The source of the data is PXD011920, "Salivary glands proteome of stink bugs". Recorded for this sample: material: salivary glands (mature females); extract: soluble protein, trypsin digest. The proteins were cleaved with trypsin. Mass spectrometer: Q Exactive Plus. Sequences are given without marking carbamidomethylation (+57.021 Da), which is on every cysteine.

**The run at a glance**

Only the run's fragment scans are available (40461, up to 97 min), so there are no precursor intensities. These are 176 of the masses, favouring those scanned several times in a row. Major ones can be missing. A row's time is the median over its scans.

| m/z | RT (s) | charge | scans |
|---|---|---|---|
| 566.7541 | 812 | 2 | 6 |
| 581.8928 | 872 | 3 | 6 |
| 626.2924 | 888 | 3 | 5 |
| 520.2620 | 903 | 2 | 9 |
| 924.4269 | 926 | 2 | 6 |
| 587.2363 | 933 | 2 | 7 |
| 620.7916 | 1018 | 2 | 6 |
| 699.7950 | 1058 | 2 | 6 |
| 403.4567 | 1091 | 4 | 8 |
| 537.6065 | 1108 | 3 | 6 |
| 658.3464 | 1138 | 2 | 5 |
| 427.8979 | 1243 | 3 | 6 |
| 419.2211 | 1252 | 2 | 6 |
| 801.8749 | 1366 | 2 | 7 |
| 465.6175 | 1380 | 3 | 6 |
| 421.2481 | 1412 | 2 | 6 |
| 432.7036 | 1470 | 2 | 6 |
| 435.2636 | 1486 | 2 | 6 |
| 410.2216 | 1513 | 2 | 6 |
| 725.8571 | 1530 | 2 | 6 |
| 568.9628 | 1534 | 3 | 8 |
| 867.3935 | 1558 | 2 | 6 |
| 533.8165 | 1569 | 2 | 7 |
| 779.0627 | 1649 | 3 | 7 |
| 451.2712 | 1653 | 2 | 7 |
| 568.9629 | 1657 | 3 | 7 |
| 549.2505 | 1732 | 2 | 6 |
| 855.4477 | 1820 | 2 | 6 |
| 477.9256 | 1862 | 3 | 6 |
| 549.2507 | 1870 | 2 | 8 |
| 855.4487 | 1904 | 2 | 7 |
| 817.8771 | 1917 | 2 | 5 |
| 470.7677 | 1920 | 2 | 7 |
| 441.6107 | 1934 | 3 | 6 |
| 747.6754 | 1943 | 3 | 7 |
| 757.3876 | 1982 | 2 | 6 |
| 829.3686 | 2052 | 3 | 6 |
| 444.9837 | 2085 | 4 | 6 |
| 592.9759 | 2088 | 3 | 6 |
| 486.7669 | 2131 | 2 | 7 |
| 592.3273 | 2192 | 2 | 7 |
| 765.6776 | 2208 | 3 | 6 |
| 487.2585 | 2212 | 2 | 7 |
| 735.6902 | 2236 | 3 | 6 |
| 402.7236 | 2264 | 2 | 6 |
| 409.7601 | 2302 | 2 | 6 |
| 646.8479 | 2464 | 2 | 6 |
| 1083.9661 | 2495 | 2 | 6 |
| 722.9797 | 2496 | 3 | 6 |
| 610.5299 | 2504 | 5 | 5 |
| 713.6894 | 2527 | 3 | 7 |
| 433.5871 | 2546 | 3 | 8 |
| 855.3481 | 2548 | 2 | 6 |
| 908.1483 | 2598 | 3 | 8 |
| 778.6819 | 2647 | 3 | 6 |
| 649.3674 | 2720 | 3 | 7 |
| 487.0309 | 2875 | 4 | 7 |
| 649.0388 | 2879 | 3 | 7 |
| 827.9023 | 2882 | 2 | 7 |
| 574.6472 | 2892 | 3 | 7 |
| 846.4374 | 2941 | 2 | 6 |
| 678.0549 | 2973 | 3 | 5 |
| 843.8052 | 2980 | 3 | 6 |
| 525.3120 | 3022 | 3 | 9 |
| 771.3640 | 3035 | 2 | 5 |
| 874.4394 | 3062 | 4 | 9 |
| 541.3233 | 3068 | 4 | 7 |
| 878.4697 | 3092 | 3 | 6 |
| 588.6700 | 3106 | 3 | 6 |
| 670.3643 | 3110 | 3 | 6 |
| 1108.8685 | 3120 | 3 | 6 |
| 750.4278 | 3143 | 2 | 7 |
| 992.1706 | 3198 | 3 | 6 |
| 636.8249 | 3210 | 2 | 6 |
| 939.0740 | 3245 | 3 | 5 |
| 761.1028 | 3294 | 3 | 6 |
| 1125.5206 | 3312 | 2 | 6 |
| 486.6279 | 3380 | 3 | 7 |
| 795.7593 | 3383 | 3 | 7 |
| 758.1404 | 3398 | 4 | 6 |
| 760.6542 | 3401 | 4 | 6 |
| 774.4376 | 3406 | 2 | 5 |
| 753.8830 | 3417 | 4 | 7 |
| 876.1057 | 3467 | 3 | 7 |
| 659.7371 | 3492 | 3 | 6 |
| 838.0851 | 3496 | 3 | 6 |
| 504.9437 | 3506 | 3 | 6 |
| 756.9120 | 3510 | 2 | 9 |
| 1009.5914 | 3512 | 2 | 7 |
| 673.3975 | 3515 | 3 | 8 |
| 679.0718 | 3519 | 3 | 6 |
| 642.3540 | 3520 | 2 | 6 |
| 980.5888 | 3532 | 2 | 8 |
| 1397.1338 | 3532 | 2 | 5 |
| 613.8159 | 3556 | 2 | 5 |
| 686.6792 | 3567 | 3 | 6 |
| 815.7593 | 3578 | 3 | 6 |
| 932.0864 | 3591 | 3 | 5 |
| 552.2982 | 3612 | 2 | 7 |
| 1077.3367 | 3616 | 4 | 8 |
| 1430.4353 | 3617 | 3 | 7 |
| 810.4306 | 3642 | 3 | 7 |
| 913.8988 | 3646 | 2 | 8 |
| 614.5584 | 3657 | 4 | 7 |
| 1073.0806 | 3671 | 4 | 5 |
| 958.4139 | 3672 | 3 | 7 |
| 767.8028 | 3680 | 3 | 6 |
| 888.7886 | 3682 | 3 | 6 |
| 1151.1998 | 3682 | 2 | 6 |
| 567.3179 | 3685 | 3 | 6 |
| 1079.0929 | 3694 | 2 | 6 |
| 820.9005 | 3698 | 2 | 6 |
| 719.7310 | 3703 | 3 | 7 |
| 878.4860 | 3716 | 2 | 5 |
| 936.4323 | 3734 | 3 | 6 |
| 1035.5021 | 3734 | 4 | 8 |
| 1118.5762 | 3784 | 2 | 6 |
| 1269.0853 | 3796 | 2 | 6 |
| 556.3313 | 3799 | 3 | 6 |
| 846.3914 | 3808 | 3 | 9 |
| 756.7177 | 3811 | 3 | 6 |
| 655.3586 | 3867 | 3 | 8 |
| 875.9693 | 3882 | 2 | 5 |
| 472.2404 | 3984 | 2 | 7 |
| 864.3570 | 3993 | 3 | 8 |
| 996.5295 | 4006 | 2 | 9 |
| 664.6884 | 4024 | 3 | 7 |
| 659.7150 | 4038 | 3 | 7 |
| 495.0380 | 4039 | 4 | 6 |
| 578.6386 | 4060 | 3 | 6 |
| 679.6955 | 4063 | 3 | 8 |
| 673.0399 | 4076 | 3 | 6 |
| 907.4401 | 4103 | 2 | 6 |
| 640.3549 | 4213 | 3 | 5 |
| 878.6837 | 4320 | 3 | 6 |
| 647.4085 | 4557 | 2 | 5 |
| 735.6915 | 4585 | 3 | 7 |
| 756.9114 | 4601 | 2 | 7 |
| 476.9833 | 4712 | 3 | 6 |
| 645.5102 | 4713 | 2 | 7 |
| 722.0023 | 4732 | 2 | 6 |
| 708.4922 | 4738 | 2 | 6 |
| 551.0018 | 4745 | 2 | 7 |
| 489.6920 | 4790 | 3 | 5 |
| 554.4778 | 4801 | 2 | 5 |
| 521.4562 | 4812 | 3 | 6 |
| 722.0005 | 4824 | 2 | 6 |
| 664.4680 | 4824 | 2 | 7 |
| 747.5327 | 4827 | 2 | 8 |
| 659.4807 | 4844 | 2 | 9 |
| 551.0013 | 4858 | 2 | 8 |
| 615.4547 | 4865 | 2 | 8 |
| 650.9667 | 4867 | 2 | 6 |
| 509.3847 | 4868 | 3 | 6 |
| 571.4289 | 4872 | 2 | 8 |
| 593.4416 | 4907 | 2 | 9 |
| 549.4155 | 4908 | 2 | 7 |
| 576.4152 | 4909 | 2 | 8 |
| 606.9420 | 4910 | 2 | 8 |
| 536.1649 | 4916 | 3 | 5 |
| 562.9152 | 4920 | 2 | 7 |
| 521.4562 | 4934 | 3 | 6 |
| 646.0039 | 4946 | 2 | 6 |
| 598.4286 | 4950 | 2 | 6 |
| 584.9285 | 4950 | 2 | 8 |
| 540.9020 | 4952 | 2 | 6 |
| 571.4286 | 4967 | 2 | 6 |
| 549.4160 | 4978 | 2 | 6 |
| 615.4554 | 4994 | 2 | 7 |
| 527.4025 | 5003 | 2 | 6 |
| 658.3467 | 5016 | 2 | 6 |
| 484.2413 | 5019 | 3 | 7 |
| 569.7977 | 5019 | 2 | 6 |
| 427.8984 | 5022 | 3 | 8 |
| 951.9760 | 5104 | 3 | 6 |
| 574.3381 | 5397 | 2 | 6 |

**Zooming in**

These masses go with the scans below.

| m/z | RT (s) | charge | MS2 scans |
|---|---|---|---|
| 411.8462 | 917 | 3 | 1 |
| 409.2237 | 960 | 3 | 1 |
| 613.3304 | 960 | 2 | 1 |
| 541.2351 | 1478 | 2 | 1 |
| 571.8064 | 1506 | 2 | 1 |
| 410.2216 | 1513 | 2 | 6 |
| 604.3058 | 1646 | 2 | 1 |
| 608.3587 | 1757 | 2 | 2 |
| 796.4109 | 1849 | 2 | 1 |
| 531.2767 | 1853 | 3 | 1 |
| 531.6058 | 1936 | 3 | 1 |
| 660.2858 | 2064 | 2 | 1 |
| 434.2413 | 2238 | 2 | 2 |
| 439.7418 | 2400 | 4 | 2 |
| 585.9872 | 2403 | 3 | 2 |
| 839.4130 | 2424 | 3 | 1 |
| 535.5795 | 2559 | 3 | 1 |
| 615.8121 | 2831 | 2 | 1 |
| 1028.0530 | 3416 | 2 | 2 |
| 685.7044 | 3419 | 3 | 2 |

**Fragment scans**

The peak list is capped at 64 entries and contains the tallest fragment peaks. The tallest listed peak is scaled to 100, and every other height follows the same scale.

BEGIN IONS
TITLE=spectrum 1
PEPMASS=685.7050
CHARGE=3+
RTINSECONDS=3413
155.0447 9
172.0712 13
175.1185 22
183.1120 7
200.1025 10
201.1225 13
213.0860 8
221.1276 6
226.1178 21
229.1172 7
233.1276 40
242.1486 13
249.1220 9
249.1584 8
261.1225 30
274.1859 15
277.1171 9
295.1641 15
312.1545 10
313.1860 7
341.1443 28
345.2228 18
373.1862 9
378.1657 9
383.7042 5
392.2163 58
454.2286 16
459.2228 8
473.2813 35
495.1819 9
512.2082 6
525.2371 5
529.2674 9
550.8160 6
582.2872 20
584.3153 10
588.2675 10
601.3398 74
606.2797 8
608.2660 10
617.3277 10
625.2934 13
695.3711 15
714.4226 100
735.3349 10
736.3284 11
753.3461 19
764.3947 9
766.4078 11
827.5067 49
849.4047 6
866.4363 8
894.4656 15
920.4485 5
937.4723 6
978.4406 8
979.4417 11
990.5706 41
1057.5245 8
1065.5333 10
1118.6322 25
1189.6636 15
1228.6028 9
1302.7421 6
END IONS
Interpreted peaks:
- 175.1185: y1 +R
- 274.1859: y2 +V
- 345.2228: y3 +A
- 473.2813: y4 +Q
- 601.3398: y5 +Q
- 714.4226: y6 +L
- 827.5067: y7 +L
- 990.5706: y8 +Y
- 1118.6322: y9 +Q
- 1189.6636: y10 +A
- 1302.7421: y11 +L
- 172.0712: b2 +GN
- 512.2082: b5 +PDQ
- 625.2934: b6 +I
- 753.3461: b7 +Q
- 866.4363: b8 +L
- 937.4723: b9 +A
- 1065.5333: b10 +Q
- 1228.6028: b11 +Y
- 584.3153: y5-NH3
- 155.0447: b2-NH3
- 495.1819: b5-NH3
- 608.2660: b6-NH3
- 735.3349: b7-H2O
- 736.3284: b7-NH3
- 849.4047: b8-NH3
- 920.4485: b9-NH3
- 200.1025: int AQ
- 213.0860: int PD
- 242.1486: int QI
- 313.1860: int QLA
- 341.1443: int PDQ
- 454.2286: int PDQI
- 582.2872: int PDQIQ
- 695.3711: int PDQIQL
Proposed sequence: GNPDQIQLAQYLLQQAVR
Probability: 99%
Looks chimeric with: EVTFEFPQPYL [z=2] - b2 229.1172, y2 295.1641, y3 392.2163, b5 606.2797, y5 617.3277, y6 764.3947

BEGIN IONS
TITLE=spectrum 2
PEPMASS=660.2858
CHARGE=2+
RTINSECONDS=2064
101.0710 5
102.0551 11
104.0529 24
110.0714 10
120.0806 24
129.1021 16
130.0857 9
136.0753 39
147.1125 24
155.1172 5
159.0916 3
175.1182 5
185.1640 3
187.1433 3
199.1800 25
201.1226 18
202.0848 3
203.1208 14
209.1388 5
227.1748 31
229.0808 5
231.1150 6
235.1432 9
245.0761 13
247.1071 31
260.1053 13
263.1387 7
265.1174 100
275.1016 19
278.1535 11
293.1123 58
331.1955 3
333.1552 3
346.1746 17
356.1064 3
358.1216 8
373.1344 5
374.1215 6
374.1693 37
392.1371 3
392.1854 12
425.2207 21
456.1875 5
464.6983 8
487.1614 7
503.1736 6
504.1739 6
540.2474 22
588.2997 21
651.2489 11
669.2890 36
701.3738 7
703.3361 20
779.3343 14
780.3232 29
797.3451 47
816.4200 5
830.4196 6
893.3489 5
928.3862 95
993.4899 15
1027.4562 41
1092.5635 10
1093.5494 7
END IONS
Interpreted peaks:
- 147.1125: y1 +K
- 278.1535: y2 +M
- 425.2207: y3 +F
- 540.2474: y4 +D
- 669.2890: y5 +E
- 797.3451: y6 +Q
- 928.3862: y7 +M
- 464.6983: y7(2+)
- 1027.4562: y8 +V
- 293.1123: b2 +EY
- 780.3232: b6
- 129.1021: y1-H2O
- 130.0857: y1-NH3
- 779.3343: y6-H2O
- 456.1875: y7-NH3(2+)
- 275.1016: b2-H2O
- 374.1693: b3-H2O
- 102.0551: a1
- 265.1174: a2
- 203.1208: int VM-CO
- 231.1150: int VM
- 235.1432: int YV-CO
- 245.0761: int ED
- 260.1053: int MQ
- 263.1387: int YV
- 373.1344: int QED
- 504.1739: int MQED
- 101.0710: imm Q
- 104.0529: imm M
- 120.0806: imm F
- 136.0753: imm Y
Proposed sequence: EYVMQEDFMK
Probability: 99%

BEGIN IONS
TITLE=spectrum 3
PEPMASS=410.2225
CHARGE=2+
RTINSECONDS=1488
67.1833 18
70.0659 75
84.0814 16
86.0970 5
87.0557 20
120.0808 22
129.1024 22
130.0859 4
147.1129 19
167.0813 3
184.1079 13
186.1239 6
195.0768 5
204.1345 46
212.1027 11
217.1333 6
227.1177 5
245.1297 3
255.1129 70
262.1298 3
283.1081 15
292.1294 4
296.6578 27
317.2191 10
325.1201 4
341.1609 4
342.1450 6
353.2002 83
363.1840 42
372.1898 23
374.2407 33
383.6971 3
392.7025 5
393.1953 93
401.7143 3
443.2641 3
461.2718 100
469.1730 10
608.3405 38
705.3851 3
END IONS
Interpreted peaks:
- 147.1129: y1 +K
- 317.2191: y3 +GI
- 374.2407: y4 +G
- 461.2718: y5 +S
- 608.3405: y6 +F
- 353.2002: y7(2+) +P
- 212.1027: b2 +NP
- 129.1024: y1-H2O
- 130.0859: y1-NH3
- 443.2641: y5-H2O
- 195.0768: b2-NH3
- 341.1609: b3-H2O
- 342.1450: b3-NH3
- 87.0557: a1
- 184.1079: a2
- 217.1333: int PF-CO
- 245.1297: int PF
- 292.1294: int FSG
- 70.0659: imm P
- 84.0814: imm K-NH3
- 86.0970: imm L/I
- 120.0808: imm F
Proposed sequence: NPFSGGIK
Probability: 95%

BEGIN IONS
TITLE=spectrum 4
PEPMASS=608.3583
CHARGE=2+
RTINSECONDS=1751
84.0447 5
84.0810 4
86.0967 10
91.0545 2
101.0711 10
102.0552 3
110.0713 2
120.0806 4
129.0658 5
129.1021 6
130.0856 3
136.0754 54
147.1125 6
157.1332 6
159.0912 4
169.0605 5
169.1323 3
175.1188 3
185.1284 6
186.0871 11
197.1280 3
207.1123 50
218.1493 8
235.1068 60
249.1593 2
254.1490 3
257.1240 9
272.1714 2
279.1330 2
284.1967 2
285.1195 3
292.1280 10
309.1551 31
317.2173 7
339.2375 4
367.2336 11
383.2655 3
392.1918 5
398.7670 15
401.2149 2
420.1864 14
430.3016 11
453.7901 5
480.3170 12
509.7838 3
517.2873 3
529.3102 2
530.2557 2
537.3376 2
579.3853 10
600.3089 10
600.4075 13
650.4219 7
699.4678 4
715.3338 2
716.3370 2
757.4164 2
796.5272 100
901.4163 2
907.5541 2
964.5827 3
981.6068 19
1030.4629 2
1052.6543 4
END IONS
Interpreted peaks:
- 147.1125: y1 +K
- 218.1493: y2 +A
- 317.2173: y3 +V
- 430.3016: y4 +I
- 600.4075: y6 +GI
- 699.4678: y7 +V
- 796.5272: y8 +P
- 398.7670: y8(2+)
- 981.6068: y10 +GQ
- 235.1068: b2 +YA
- 292.1280: b3 +G
- 420.1864: b4 +Q
- 129.1021: y1-H2O
- 130.0856: y1-NH3
- 907.5541: y9-NH3
- 964.5827: y10-NH3
- 207.1123: a2
- 392.1918: a4
- 129.0658: int AG
- 169.1323: int PV-CO
- 186.0871: int GQ
- 197.1280: int PV
- 254.1490: int PVG
- 257.1240: int AGQ
- 284.1967: int GII
- 367.2336: int PVGI
- 383.2655: int VGII
- 480.3170: int PVGII
- 579.3853: int PVGIIV
- 84.0447: imm Q-NH3
- 84.0810: imm K-NH3
- 86.0967: imm L/I
- 101.0711: imm Q
- 136.0754: imm Y
Proposed sequence: YAGQPVGIIVAK
Probability: 99%

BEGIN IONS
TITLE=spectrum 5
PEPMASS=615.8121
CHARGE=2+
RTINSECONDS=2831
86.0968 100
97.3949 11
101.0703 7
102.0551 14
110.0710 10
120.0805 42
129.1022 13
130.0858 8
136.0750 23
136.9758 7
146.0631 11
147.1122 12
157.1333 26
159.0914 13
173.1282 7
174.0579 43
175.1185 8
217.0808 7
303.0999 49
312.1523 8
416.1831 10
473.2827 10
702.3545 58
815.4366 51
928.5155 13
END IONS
Interpreted peaks:
- 175.1185: y1 +R
- 473.2827: y4 +QGL
- 702.3545: y6 +ND
- 815.4366: y7 +L
- 928.5155: y8 +L
- 174.0579: b1 +(+42.01)-M
- 303.0999: b2 +E
- 416.1831: b3 +L
- 146.0631: a1
- 86.0968: imm L/I
- 101.0703: imm Q
- 102.0551: imm E
Proposed sequence: (+42.01)-MELLNDQGLR
Probability: 99%

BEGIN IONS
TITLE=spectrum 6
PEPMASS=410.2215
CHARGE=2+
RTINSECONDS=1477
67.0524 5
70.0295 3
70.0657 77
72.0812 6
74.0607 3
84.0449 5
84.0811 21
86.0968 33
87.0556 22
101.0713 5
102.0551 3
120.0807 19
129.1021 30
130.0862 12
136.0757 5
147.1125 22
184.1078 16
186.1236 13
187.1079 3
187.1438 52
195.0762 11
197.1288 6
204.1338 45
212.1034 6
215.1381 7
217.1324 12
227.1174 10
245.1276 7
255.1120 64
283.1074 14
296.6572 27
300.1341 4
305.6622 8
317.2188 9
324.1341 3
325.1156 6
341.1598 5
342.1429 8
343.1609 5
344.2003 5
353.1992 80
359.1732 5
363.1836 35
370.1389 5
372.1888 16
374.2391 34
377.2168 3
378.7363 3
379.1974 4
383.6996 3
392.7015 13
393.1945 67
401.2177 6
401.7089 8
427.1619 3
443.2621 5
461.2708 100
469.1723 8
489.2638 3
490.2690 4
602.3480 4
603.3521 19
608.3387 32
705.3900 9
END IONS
Same precursor as scan 3 and at about the same time. Recurring here: scan 3's b2, y1, y3, y4, y5, y6 and y7(2+).
Interpreted peaks:
- 147.1125: y1 +K
- 317.2188: y3 +GI
- 374.2391: y4 +G
- 461.2708: y5 +S
- 608.3387: y6 +F
- 705.3900: y7 +P
- 353.1992: y7(2+)
- 212.1034: b2 +NP
- 359.1732: b3 +F
- 129.1021: y1-H2O
- 130.0862: y1-NH3
- 443.2621: y5-H2O
- 195.0762: b2-NH3
- 341.1598: b3-H2O
- 342.1429: b3-NH3
- 87.0556: a1
- 184.1078: a2
- 401.2177: precursor-H2O(2+)
- 401.7089: precursor-NH3(2+)
- 217.1324: int PF-CO
- 245.1276: int PF
- 70.0657: imm P
- 84.0811: imm K-NH3
- 86.0968: imm L/I
- 120.0807: imm F
Proposed sequence: NPFSGGIK
Probability: 90%
Could also be: NPFSGIGK [10%]
These differ by one swap of neighbours.

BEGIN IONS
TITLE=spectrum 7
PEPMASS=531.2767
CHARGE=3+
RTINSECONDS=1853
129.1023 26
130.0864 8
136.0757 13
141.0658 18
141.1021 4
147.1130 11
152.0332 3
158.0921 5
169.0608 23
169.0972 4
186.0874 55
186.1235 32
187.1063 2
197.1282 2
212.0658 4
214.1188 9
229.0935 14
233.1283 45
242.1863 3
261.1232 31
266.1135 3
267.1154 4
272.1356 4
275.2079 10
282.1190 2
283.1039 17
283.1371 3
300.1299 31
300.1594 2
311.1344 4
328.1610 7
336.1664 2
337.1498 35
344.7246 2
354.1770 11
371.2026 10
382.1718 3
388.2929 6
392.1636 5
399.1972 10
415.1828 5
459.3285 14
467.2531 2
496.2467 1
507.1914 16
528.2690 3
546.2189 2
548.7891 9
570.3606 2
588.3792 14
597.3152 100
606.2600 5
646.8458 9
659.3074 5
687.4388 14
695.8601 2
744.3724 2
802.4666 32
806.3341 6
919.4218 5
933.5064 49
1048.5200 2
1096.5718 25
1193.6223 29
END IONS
Interpreted peaks:
- 147.1130: y1 +K
- 275.2079: y2 +K
- 388.2929: y3 +L
- 459.3285: y4 +A
- 687.4388: y6 +VE
- 802.4666: y7 +D
- 933.5064: y8 +M
- 467.2531: y8(2+)
- 1096.5718: y9 +Y
- 548.7891: y9(2+)
- 1193.6223: y10 +P
- 597.3152: y10(2+)
- 646.8458: y11(2+) +V
- 186.0874: b2 +AN
- 300.1299: b3 +N
- 399.1972: b4 +V
- 496.2467: b5 +P
- 659.3074: b6 +Y
- 129.1023: y1-H2O
- 130.0864: y1-NH3
- 570.3606: y5-H2O
- 169.0608: b2-NH3
- 282.1190: b3-H2O
- 283.1039: b3-NH3
- 382.1718: b4-NH3
- 158.0921: a2
- 272.1356: a3
- 371.2026: a4
- 186.1235: int NV-CO
- 197.1282: int VP
- 214.1188: int NV
- 229.0935: int NN
- 233.1283: int PY-CO
- 242.1863: int LK
- 261.1232: int PY
- 328.1610: int NNV
- 392.1636: int PYM
- 415.1828: int DVEA
- 507.1914: int PYMD
- 606.2600: int PYMDV
- 136.0757: imm Y
Proposed sequence: ANNVPYMDVEALKK
Probability: 99%

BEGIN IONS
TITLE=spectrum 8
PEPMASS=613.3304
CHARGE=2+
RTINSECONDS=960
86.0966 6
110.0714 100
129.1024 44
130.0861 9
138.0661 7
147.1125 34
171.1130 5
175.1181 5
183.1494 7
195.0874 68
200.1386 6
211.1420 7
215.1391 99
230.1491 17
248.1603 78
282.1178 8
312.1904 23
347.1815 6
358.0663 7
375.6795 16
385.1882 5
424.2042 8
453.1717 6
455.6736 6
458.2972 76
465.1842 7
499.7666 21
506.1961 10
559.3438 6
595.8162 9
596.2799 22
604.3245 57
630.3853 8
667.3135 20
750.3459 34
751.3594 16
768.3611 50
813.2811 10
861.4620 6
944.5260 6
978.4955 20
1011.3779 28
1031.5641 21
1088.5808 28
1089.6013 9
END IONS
Interpreted peaks:
- 147.1125: y1 +K
- 248.1603: y2 +T
- 458.2972: y4 +PI
- 559.3438: y5 +T
- 630.3853: y6 +A
- 944.5260: y9 +SNI
- 1031.5641: y10 +S
- 1088.5808: y11 +G
- 195.0874: b2 +HG
- 282.1178: b3 +S
- 596.2799: b6 +SNI
- 667.3135: b7 +A
- 768.3611: b8 +T
- 978.4955: b10 +PI
- 129.1024: y1-H2O
- 130.0861: y1-NH3
- 230.1491: y2-H2O
- 465.1842: b5-H2O
- 750.3459: b8-H2O
- 375.6795: b8-H2O(2+)
- 424.2042: b9-H2O(2+)
- 604.3245: precursor-H2O(2+)
- 183.1494: int PI-CO
- 211.1420: int PI
- 215.1391: int IT
- 312.1904: int TPI
- 86.0966: imm L/I
- 110.0714: imm H
Proposed sequence: HGSSNIATPITK
Probability: 99%

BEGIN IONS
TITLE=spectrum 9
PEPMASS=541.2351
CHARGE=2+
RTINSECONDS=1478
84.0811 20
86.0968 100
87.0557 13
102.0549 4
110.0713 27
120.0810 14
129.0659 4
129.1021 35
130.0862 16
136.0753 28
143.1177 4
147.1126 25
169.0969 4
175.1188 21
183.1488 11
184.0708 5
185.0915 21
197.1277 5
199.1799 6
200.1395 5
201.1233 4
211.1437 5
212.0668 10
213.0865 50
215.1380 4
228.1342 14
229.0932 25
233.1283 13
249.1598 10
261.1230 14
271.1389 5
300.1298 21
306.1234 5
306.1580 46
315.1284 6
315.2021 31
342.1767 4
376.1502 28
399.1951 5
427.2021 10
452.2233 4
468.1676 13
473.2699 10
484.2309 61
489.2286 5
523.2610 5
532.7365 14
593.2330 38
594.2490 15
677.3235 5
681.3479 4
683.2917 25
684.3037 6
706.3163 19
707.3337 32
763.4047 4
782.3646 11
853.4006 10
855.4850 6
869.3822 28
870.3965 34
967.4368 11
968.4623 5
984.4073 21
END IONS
Interpreted peaks:
- 175.1188: y1 +R
- 306.1580: y2 +M
- 593.2330: y5 +GDD
- 706.3163: y6 +L
- 869.3822: y7 +Y
- 984.4073: y8 +D
- 213.0865: b2 +PD
- 376.1502: b3 +Y
- 489.2286: b4 +L
- 185.0915: a2
- 86.0968: imm L/I
- 136.0753: imm Y
Proposed sequence: PDYLGDDMR
Probability: 99%

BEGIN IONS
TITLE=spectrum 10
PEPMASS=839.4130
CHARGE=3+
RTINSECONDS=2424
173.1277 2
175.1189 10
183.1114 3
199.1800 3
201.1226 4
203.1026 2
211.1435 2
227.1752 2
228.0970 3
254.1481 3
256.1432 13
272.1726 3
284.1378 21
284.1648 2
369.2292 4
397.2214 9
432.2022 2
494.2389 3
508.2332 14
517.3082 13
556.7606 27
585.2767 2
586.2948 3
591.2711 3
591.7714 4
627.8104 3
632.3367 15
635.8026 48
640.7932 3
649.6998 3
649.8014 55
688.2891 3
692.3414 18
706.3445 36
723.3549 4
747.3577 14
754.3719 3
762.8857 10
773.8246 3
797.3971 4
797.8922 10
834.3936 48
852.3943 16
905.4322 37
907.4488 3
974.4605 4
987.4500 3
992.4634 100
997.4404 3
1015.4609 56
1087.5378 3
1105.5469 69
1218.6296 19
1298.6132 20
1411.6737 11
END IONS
Interpreted peaks:
- 175.1189: y1 +R
- 517.3082: y4 +QTI
- 632.3367: y5 +D
- 747.3577: y6 +D
- 834.3936: y7 +S
- 905.4322: y8 +A
- 992.4634: y9 +S
- 1105.5469: y10 +L
- 1218.6296: y11 +I
- 203.1026: b2 +TT
- 586.2948: b5 +VFH
- 723.3549: b6 +H
- 852.3943: b7 +E
- 1015.4609: b8 +Y
- 508.2332: b8(2+)
- 556.7606: b9(2+) +P
- 649.8014: b10(2+) +W
- 1411.6737: b11 +I
- 706.3445: b11(2+)
- 762.8857: b12(2+) +L
- 974.4605: y9-H2O
- 1087.5378: y10-H2O
- 997.4404: b8-H2O
- 640.7932: b10-H2O(2+)
- 797.3971: b13-H2O(2+)
- 173.1277: int TV-CO
- 183.1114: int TV-H2O
- 199.1800: int IL-CO
- 201.1226: int TV
- 227.1752: int IL
- 256.1432: int PW-CO
- 284.1378: int PW
- 397.2214: int PWI
Proposed sequence: TTVFHHEYPWILSASDDQTIR
Probability: 99%

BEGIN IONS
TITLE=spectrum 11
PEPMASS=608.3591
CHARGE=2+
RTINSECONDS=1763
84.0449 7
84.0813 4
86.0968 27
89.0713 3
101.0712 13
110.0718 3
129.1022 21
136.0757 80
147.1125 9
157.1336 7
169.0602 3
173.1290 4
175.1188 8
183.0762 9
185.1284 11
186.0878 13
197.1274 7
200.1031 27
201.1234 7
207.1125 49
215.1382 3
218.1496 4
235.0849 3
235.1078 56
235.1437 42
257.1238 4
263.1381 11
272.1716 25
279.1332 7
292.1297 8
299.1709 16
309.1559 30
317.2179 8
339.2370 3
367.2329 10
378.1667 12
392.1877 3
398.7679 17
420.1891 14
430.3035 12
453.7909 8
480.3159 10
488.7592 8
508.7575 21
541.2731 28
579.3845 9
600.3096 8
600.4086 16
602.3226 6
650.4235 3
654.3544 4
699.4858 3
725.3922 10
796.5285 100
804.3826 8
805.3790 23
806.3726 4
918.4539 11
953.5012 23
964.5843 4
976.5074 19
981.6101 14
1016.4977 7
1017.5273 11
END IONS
The same precursor as scan 4 and at about the same time. Recurring here: scan 4's y1, y2, y3, y4, y6, y8, y8(2+) and y10.
Interpreted peaks:
- 147.1125: y1 +K
- 218.1496: y2 +A
- 317.2179: y3 +V
- 430.3035: y4 +I
- 600.4086: y6 +GI
- 796.5285: y8 +PV
- 398.7679: y8(2+)
- 981.6101: y10 +GQ
- 235.1078: b2 +YA
- 292.1297: b3 +G
- 420.1891: b4 +Q
- 129.1022: y1-H2O
- 201.1234: y2-NH3
- 964.5843: y10-NH3
- 207.1125: a2
- 186.0878: int GQ
- 197.1274: int PV
- 257.1238: int AGQ
- 367.2329: int PVGI
- 480.3159: int PVGII
- 579.3845: int PVGIIV
- 84.0449: imm Q-NH3
- 84.0813: imm K-NH3
- 86.0968: imm L/I
- 101.0712: imm Q
- 136.0757: imm Y
Proposed sequence: YAGQPVGIIVAK
Probability: 99%

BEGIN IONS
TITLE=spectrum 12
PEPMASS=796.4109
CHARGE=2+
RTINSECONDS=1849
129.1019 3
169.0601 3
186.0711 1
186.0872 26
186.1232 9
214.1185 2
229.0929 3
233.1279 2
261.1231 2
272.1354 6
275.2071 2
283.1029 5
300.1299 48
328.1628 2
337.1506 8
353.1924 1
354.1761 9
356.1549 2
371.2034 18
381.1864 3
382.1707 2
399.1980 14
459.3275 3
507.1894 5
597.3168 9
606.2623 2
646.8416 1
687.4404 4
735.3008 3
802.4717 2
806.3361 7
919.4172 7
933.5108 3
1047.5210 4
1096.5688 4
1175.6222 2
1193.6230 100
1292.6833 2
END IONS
The same neutral mass as scan 7, in a different charge state and at about the same time. Recurring here: that scan's y4, y6, y7, y8, y9, y10, y10(2+) and y11(2+).
Interpreted peaks:
- 275.2071: y2 +KK
- 459.3275: y4 +AL
- 687.4404: y6 +VE
- 802.4717: y7 +D
- 933.5108: y8 +M
- 1096.5688: y9 +Y
- 1193.6230: y10 +P
- 597.3168: y10(2+)
- 1292.6833: y11 +V
- 646.8416: y11(2+)
- 186.0872: b2 +AN
- 300.1299: b3 +N
- 399.1980: b4 +V
- 129.1019: y1-H2O
- 1175.6222: y10-H2O
- 169.0601: b2-NH3
- 283.1029: b3-NH3
- 381.1864: b4-H2O
- 382.1707: b4-NH3
- 272.1354: a3
- 371.2034: a4
- 186.1232: int NV-CO
- 214.1185: int NV
- 229.0929: int NN
- 233.1279: int PY-CO
- 261.1231: int PY
- 328.1628: int NNV
- 507.1894: int PYMD
- 606.2623: int PYMDV
- 735.3008: int PYMDVE
Proposed sequence: ANNVPYMDVEALKK
Probability: 95%

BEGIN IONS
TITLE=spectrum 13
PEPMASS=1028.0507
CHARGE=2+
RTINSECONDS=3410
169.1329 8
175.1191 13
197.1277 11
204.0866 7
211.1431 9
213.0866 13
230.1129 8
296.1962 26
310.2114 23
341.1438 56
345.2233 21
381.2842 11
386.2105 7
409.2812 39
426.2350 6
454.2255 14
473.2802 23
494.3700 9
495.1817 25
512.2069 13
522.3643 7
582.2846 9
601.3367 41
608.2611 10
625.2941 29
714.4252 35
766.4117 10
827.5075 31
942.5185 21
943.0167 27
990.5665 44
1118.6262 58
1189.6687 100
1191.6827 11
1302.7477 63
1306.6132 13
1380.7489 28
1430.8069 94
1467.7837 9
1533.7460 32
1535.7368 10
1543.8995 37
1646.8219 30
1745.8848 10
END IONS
Same neutral mass as scan 1, in a different charge state and at about the same time. Recurring here: that scan's y4, y5, y6, y7, y8, y9, y10 and y11.
Interpreted peaks:
- 175.1191: y1 +R
- 345.2233: y3 +AV
- 473.2802: y4 +Q
- 601.3367: y5 +Q
- 714.4252: y6 +L
- 827.5075: y7 +L
- 990.5665: y8 +Y
- 1118.6262: y9 +Q
- 1189.6687: y10 +A
- 1302.7477: y11 +L
- 1430.8069: y12 +Q
- 1543.8995: y13 +I
- 942.5185: y16(2+) +PDQ
- 512.2069: b5
- 625.2941: b6 +I
- 495.1817: b5-NH3
- 608.2611: b6-NH3
- 213.0866: int PD
- 341.1438: int PDQ
- 454.2255: int PDQI
- 582.2846: int PDQIQ
- 943.0167: y16(2+) 13C
Proposed sequence: GNPDQIQLAQYLLQQAVR
Probability: 99%

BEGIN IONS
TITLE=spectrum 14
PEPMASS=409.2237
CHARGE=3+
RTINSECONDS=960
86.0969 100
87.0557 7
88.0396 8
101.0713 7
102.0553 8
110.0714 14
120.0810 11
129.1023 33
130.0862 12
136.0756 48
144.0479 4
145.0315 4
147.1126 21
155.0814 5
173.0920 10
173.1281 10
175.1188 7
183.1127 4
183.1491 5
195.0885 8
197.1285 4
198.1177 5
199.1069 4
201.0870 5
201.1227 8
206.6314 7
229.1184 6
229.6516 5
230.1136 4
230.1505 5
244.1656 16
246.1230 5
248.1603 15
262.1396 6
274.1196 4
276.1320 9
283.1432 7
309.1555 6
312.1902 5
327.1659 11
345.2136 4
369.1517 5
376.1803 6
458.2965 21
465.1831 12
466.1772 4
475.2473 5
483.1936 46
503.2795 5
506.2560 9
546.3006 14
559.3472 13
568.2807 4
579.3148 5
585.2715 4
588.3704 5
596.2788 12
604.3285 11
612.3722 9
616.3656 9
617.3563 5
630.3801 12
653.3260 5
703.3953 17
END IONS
Same neutral mass as scan 8, at another charge and at about the same time. Recurring here: scan 8's b2, b6, y1, y2, y4, y5 and y6.
Interpreted peaks:
- 147.1126: y1 +K
- 248.1603: y2 +T
- 458.2965: y4 +PI
- 229.6516: y4(2+)
- 559.3472: y5 +T
- 630.3801: y6 +A
- 195.0885: b2 +HG
- 369.1517: b4 +SS
- 483.1936: b5 +N
- 596.2788: b6 +I
- 129.1023: y1-H2O
- 130.0862: y1-NH3
- 230.1505: y2-H2O
- 612.3722: y6-H2O
- 465.1831: b5-H2O
- 568.2807: a6
- 155.0814: int AT-H2O
- 173.0920: int AT
- 199.1069: int TP
- 312.1902: int TPI
- 86.0969: imm L/I
- 87.0557: imm N
- 110.0714: imm H
Proposed sequence: HGSSNIATPITK
Probability: 99%

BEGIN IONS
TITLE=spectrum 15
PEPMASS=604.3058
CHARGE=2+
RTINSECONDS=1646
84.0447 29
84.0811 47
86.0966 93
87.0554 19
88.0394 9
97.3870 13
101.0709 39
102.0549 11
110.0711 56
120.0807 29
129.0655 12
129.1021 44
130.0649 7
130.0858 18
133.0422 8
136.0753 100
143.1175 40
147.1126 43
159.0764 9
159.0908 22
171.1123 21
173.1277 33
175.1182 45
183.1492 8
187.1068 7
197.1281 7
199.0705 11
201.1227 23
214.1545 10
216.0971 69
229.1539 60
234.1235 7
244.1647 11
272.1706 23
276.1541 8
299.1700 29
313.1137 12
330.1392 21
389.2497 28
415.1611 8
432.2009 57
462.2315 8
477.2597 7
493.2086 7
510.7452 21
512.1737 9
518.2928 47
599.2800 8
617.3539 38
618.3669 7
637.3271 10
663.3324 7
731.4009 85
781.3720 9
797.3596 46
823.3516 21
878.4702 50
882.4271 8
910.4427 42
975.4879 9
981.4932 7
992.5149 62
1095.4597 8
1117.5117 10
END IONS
Interpreted peaks:
- 175.1182: y1 +R
- 389.2497: y3 +TL
- 518.2928: y4 +E
- 617.3539: y5 +V
- 731.4009: y6 +N
- 878.4702: y7 +F
- 992.5149: y8 +N
- 216.0971: b2 +TN
- 330.1392: b3 +N
- 975.4879: y8-NH3
- 199.0705: b2-NH3
- 313.1137: b3-NH3
- 84.0447: imm E-H2O
- 86.0966: imm L/I
- 87.0554: imm N
- 102.0549: imm E
- 120.0807: imm F
Proposed sequence: TNNFNVETLR
Probability: 99%

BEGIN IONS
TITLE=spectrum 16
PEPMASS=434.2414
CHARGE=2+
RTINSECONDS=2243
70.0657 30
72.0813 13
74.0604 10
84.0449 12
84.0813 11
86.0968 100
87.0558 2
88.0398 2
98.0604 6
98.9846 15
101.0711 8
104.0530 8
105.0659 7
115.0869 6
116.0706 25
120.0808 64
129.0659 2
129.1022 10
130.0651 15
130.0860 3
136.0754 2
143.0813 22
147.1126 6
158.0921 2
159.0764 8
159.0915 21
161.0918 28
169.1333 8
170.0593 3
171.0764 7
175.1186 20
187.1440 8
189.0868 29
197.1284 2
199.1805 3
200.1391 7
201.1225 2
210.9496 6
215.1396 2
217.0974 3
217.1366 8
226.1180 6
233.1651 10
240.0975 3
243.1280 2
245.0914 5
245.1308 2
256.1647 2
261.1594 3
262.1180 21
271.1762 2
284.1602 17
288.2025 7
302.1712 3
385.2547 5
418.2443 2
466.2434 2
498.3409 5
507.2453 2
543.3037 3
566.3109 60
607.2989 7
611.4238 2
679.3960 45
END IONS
Interpreted peaks:
- 175.1186: y1 +R
- 288.2025: y2 +L
- 566.3109: y4 +MF
- 679.3960: y5 +L
- 189.0868: b2 +ST
- 302.1712: b3 +L
- 158.0921: y1-NH3
- 271.1762: y2-NH3
- 418.2443: y3-NH3
- 171.0764: b2-H2O
- 284.1602: b3-H2O
- 161.0918: a2
- 187.1440: int TL-CO
- 197.1284: int TL-H2O
- 215.1396: int TL
- 217.1366: int LM-CO
- 233.1651: int FL-CO
- 245.1308: int LM
- 261.1594: int FL
- 74.0604: imm T
- 86.0968: imm L/I
- 104.0530: imm M
- 120.0808: imm F
Proposed sequence: STLMFLR
Probability: 75%

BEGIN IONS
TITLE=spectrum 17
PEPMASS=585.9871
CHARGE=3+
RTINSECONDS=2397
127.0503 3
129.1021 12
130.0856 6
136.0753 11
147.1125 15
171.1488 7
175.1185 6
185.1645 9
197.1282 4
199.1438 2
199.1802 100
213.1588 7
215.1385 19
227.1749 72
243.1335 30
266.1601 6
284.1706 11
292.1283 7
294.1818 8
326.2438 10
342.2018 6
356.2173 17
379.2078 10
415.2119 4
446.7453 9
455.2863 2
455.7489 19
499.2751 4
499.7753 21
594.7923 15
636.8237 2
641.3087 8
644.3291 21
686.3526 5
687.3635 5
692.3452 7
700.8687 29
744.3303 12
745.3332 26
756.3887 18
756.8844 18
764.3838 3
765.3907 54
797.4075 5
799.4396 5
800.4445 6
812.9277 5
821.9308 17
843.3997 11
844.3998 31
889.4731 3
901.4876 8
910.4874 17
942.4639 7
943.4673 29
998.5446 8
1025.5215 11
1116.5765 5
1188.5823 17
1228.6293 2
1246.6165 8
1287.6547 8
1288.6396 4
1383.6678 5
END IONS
Interpreted peaks:
- 147.1125: y1 +K
- 284.1706: y2 +H
- 415.2119: y3 +M
- 641.3087: y5 +PE
- 797.4075: y6 +R
- 910.4874: y7 +I
- 455.7489: y7(2+)
- 1025.5215: y8 +D
- 1188.5823: y9 +Y
- 594.7923: y9(2+)
- 1287.6547: y10 +V
- 644.3291: y10(2+)
- 700.8687: y11(2+) +L
- 765.3907: y12(2+) +E
- 821.9308: y13(2+) +L
- 227.1749: b2 +IL
- 356.2173: b3 +E
- 129.1021: y1-H2O
- 130.0856: y1-NH3
- 266.1601: y2-H2O
- 446.7453: y7-H2O(2+)
- 756.3887: y12-H2O(2+)
- 756.8844: y12-NH3(2+)
- 812.9277: y13-H2O(2+)
- 199.1802: a2
- 185.1645: int LV-CO
- 213.1588: int LV
- 215.1385: int LE-CO
- 243.1335: int LE
- 342.2018: int ELV
- 455.2863: int LELV
- 136.0753: imm Y
Proposed sequence: ILELVYDIRPEMHK
Probability: 99%
Looks chimeric with: LLVVSYDGFR [z=2] - y1 175.1185, b3 326.2438, y3 379.2078, y6 744.3303, y7 843.3997, y8 942.4639

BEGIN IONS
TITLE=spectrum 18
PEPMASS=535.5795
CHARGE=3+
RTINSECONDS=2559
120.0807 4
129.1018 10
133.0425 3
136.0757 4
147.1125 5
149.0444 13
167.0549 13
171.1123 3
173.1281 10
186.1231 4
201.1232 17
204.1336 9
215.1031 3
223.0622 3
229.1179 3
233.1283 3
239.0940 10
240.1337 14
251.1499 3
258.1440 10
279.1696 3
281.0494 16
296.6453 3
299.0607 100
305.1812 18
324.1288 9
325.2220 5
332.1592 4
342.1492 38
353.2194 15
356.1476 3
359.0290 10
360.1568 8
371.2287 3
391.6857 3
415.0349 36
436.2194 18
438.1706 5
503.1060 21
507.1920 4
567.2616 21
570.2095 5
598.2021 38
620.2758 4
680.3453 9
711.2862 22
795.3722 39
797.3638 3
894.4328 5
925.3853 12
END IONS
Interpreted peaks:
- 147.1125: y1 +K
- 204.1336: y2 +G
- 305.1812: y3 +T
- 436.2194: y4 +M
- 567.2616: y5 +M
- 680.3453: y6 +L
- 795.3722: y7 +D
- 894.4328: y8 +V
- 324.1288: b3 +DAH
- 438.1706: b4 +N
- 598.2021: b5 +C
- 711.2862: b6 +L
- 356.1476: b6(2+)
- 925.3853: b8 +VD
- 129.1018: y1-H2O
- 186.1231: y2-H2O
- 332.1592: y6-NH3(2+)
- 570.2095: a5
- 360.1568: int DLM
- 133.0425: imm C(cam)
Proposed sequence: DAHNCLVDLMMTGK
Probability: 99%

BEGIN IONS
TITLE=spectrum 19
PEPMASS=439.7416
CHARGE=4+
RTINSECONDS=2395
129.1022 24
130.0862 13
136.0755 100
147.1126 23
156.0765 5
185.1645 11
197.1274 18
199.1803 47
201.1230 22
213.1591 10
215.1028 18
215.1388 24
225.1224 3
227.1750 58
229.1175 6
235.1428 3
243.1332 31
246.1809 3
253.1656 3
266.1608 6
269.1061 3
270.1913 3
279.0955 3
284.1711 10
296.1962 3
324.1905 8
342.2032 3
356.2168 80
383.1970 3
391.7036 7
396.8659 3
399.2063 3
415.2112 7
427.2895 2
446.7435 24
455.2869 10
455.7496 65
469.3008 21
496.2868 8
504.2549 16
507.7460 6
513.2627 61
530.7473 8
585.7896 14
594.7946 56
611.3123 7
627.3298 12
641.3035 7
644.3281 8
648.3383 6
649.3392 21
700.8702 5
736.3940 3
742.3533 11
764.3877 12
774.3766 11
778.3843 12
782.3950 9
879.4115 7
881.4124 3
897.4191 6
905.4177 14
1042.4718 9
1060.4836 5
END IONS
Same neutral mass as scan 17, in a different charge state and at about the same time. Recurring here: scan 17's y1, y2, y3, y5, y7(2+), y9(2+), y10(2+) and y11(2+).
Interpreted peaks:
- 147.1126: y1 +K
- 284.1711: y2 +H
- 415.2112: y3 +M
- 641.3035: y5 +PE
- 399.2063: y6(2+) +R
- 455.7496: y7(2+) +I
- 513.2627: y8(2+) +D
- 594.7946: y9(2+) +Y
- 396.8659: y9(3+)
- 644.3281: y10(2+) +V
- 700.8702: y11(2+) +L
- 383.1970: y12(4+) +E
- 227.1750: b2 +IL
- 356.2168: b3 +E
- 469.3008: b4 +L
- 129.1022: y1-H2O
- 130.0862: y1-NH3
- 266.1608: y2-H2O
- 446.7435: y7-H2O(2+)
- 504.2549: y8-H2O(2+)
- 585.7896: y9-H2O(2+)
- 199.1803: a2
- 185.1645: int LV-CO
- 201.1230: int DI-CO
- 213.1591: int LV
- 215.1388: int LE-CO
- 225.1224: int LE-H2O
- 229.1175: int DI
- 243.1332: int LE
- 269.1061: int MH
- 270.1913: int IR
- 279.0955: int YD
- 324.1905: int ELV-H2O
- 342.2032: int ELV
- 455.2869: int LELV
- 496.2868: int IRPE
- 136.0755: imm Y
Proposed sequence: ILELVYDIRPEMHK
Probability: 99%

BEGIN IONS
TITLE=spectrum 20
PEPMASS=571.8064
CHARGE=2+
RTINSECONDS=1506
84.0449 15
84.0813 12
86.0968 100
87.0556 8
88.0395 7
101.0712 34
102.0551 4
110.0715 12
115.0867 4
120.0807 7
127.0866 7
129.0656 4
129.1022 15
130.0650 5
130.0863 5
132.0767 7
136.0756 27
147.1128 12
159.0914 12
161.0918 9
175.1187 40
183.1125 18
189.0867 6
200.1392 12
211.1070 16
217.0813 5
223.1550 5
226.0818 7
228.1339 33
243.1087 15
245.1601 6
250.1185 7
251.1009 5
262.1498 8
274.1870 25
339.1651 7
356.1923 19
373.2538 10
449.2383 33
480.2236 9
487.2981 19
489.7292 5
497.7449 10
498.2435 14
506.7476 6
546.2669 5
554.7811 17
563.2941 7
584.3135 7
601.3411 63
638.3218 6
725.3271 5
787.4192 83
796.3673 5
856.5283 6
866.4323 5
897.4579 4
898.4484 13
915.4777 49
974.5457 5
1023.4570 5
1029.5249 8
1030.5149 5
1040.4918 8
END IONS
Interpreted peaks:
- 175.1187: y1 +R
- 274.1870: y2 +V
- 373.2538: y3 +V
- 487.2981: y4 +N
- 601.3411: y5 +N
- 787.4192: y6 +W
- 915.4777: y7 +Q
- 1029.5249: y8 +N
- 228.1339: b2 +LN
- 356.1923: b3 +Q
- 584.3135: y5-NH3
- 898.4484: y7-NH3
- 506.7476: y8-NH3(2+)
- 211.1070: b2-NH3
- 339.1651: b3-NH3
- 200.1392: a2
- 563.2941: precursor-NH3(2+)
- 243.1087: int NQ
- 84.0449: imm Q-NH3
- 86.0968: imm L/I
- 87.0556: imm N
- 101.0712: imm Q
- 159.0914: imm W
Proposed sequence: LNQWNNVVR
Probability: 99%

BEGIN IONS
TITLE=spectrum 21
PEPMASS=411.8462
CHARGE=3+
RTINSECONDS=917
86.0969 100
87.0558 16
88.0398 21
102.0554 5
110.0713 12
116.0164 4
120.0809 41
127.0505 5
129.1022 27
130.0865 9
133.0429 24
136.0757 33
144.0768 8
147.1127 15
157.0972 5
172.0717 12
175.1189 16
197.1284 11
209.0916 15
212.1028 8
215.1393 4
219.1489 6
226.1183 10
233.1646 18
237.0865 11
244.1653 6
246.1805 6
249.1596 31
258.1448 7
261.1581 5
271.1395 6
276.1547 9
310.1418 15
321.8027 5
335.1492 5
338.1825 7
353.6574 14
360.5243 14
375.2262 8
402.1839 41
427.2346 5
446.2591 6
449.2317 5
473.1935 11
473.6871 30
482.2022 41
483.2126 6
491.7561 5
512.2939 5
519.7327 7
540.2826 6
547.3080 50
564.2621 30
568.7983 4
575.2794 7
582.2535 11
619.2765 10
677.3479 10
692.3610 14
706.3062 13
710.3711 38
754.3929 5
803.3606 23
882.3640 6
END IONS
Interpreted peaks:
- 175.1189: y1 +R
- 335.1492: y2 +C
- 619.2765: y4 +HF
- 310.1418: y4(2+)
- 706.3062: y5 +S
- 353.6574: y5(2+)
- 803.3606: y6 +P
- 402.1839: y6(2+)
- 482.2022: y7(2+) +C
- 321.8027: y7(3+)
- 172.0717: b2 +NG
- 271.1395: b3 +V
- 473.1935: y7-H2O(2+)
- 473.6871: y7-NH3(2+)
- 87.0558: a1
- 144.0768: a2
- 110.0713: imm H
- 120.0809: imm F
- 133.0429: imm C(cam)
Proposed sequence: NGVCPSHFCR
Probability: 99%

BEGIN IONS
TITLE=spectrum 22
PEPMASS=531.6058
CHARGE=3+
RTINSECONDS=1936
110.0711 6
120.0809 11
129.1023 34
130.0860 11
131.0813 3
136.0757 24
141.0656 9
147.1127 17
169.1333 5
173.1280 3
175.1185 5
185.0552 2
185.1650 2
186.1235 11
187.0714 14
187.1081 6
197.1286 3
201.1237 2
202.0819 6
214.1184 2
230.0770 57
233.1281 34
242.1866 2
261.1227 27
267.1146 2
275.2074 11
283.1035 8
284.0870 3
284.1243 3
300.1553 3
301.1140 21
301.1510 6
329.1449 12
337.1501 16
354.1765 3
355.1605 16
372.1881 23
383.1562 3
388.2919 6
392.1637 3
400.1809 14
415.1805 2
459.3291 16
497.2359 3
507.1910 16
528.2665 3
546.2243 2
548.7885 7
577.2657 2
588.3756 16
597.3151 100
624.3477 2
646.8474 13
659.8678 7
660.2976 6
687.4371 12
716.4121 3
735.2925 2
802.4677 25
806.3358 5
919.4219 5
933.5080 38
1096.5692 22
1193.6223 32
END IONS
Against scan 7, the neutral mass is about 0.99 Da heavier. The peaks in common include scan 7's y6, y7, y8, y9, y9(2+), y10, y10(2+) and y11(2+). Moved by the same mass: that scan's b2 to 187.0714, b3 to 301.1140, b4 to 400.1809, b5 to 497.2359, b6 to 660.2976.
Interpreted peaks:
- 147.1127: y1 +K
- 275.2074: y2 +K
- 388.2919: y3 +L
- 459.3291: y4 +A
- 588.3756: y5 +E
- 687.4371: y6 +V
- 802.4677: y7 +D
- 933.5080: y8 +M
- 1096.5692: y9 +Y
- 548.7885: y9(2+)
- 1193.6223: y10 +P
- 597.3151: y10(2+)
- 646.8474: y11(2+) +V
- 187.0714: b2 +AN(+0.98)
- 301.1140: b3 +N
- 400.1809: b4 +V
- 497.2359: b5 +P
- 660.2976: b6 +Y
- 129.1023: y1-H2O
- 130.0860: y1-NH3
- 283.1035: b3-H2O
- 284.0870: b3-NH3
- 383.1562: b4-NH3
- 372.1881: a4
- 169.1333: int VP-CO
- 186.1235: int NV-CO
- 197.1286: int VP
- 202.0819: int N(+0.98)N-CO
- 214.1184: int NV
- 230.0770: int N(+0.98)N
- 233.1281: int PY-CO
- 242.1866: int LK
- 261.1227: int PY
- 300.1553: int VEA
- 329.1449: int N(+0.98)NV
- 392.1637: int PYM
- 415.1805: int DVEA
- 507.1910: int PYMD
- 136.0757: imm Y
Proposed sequence: AN(+0.98)NVPYMDVEALKK
Probability: 95%

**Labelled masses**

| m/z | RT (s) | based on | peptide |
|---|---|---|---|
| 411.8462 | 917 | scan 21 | NGVCPSHFCR |
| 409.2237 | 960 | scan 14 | HGSSNIATPITK |
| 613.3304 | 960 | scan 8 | HGSSNIATPITK |
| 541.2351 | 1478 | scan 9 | PDYLGDDMR |
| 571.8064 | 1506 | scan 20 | LNQWNNVVR |
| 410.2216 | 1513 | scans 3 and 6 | NPFSGGIK |
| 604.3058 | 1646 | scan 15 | TNNFNVETLR |
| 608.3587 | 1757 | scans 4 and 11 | YAGQPVGIIVAK |
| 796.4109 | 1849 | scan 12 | ANNVPYMDVEALKK |
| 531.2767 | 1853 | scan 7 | ANNVPYMDVEALKK |
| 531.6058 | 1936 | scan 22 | AN(+0.98)NVPYMDVEALKK |
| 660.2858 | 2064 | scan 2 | EYVMQEDFMK |
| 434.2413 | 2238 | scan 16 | STLMFLR (uncertain) |
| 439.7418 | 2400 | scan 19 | ILELVYDIRPEMHK |
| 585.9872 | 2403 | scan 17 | ILELVYDIRPEMHK |
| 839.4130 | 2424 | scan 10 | TTVFHHEYPWILSASDDQTIR |
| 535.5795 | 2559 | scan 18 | DAHNCLVDLMMTGK |
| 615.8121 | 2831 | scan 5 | (+42.01)-MELLNDQGLR |
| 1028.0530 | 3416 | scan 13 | GNPDQIQLAQYLLQQAVR |
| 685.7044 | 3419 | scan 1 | GNPDQIQLAQYLLQQAVR |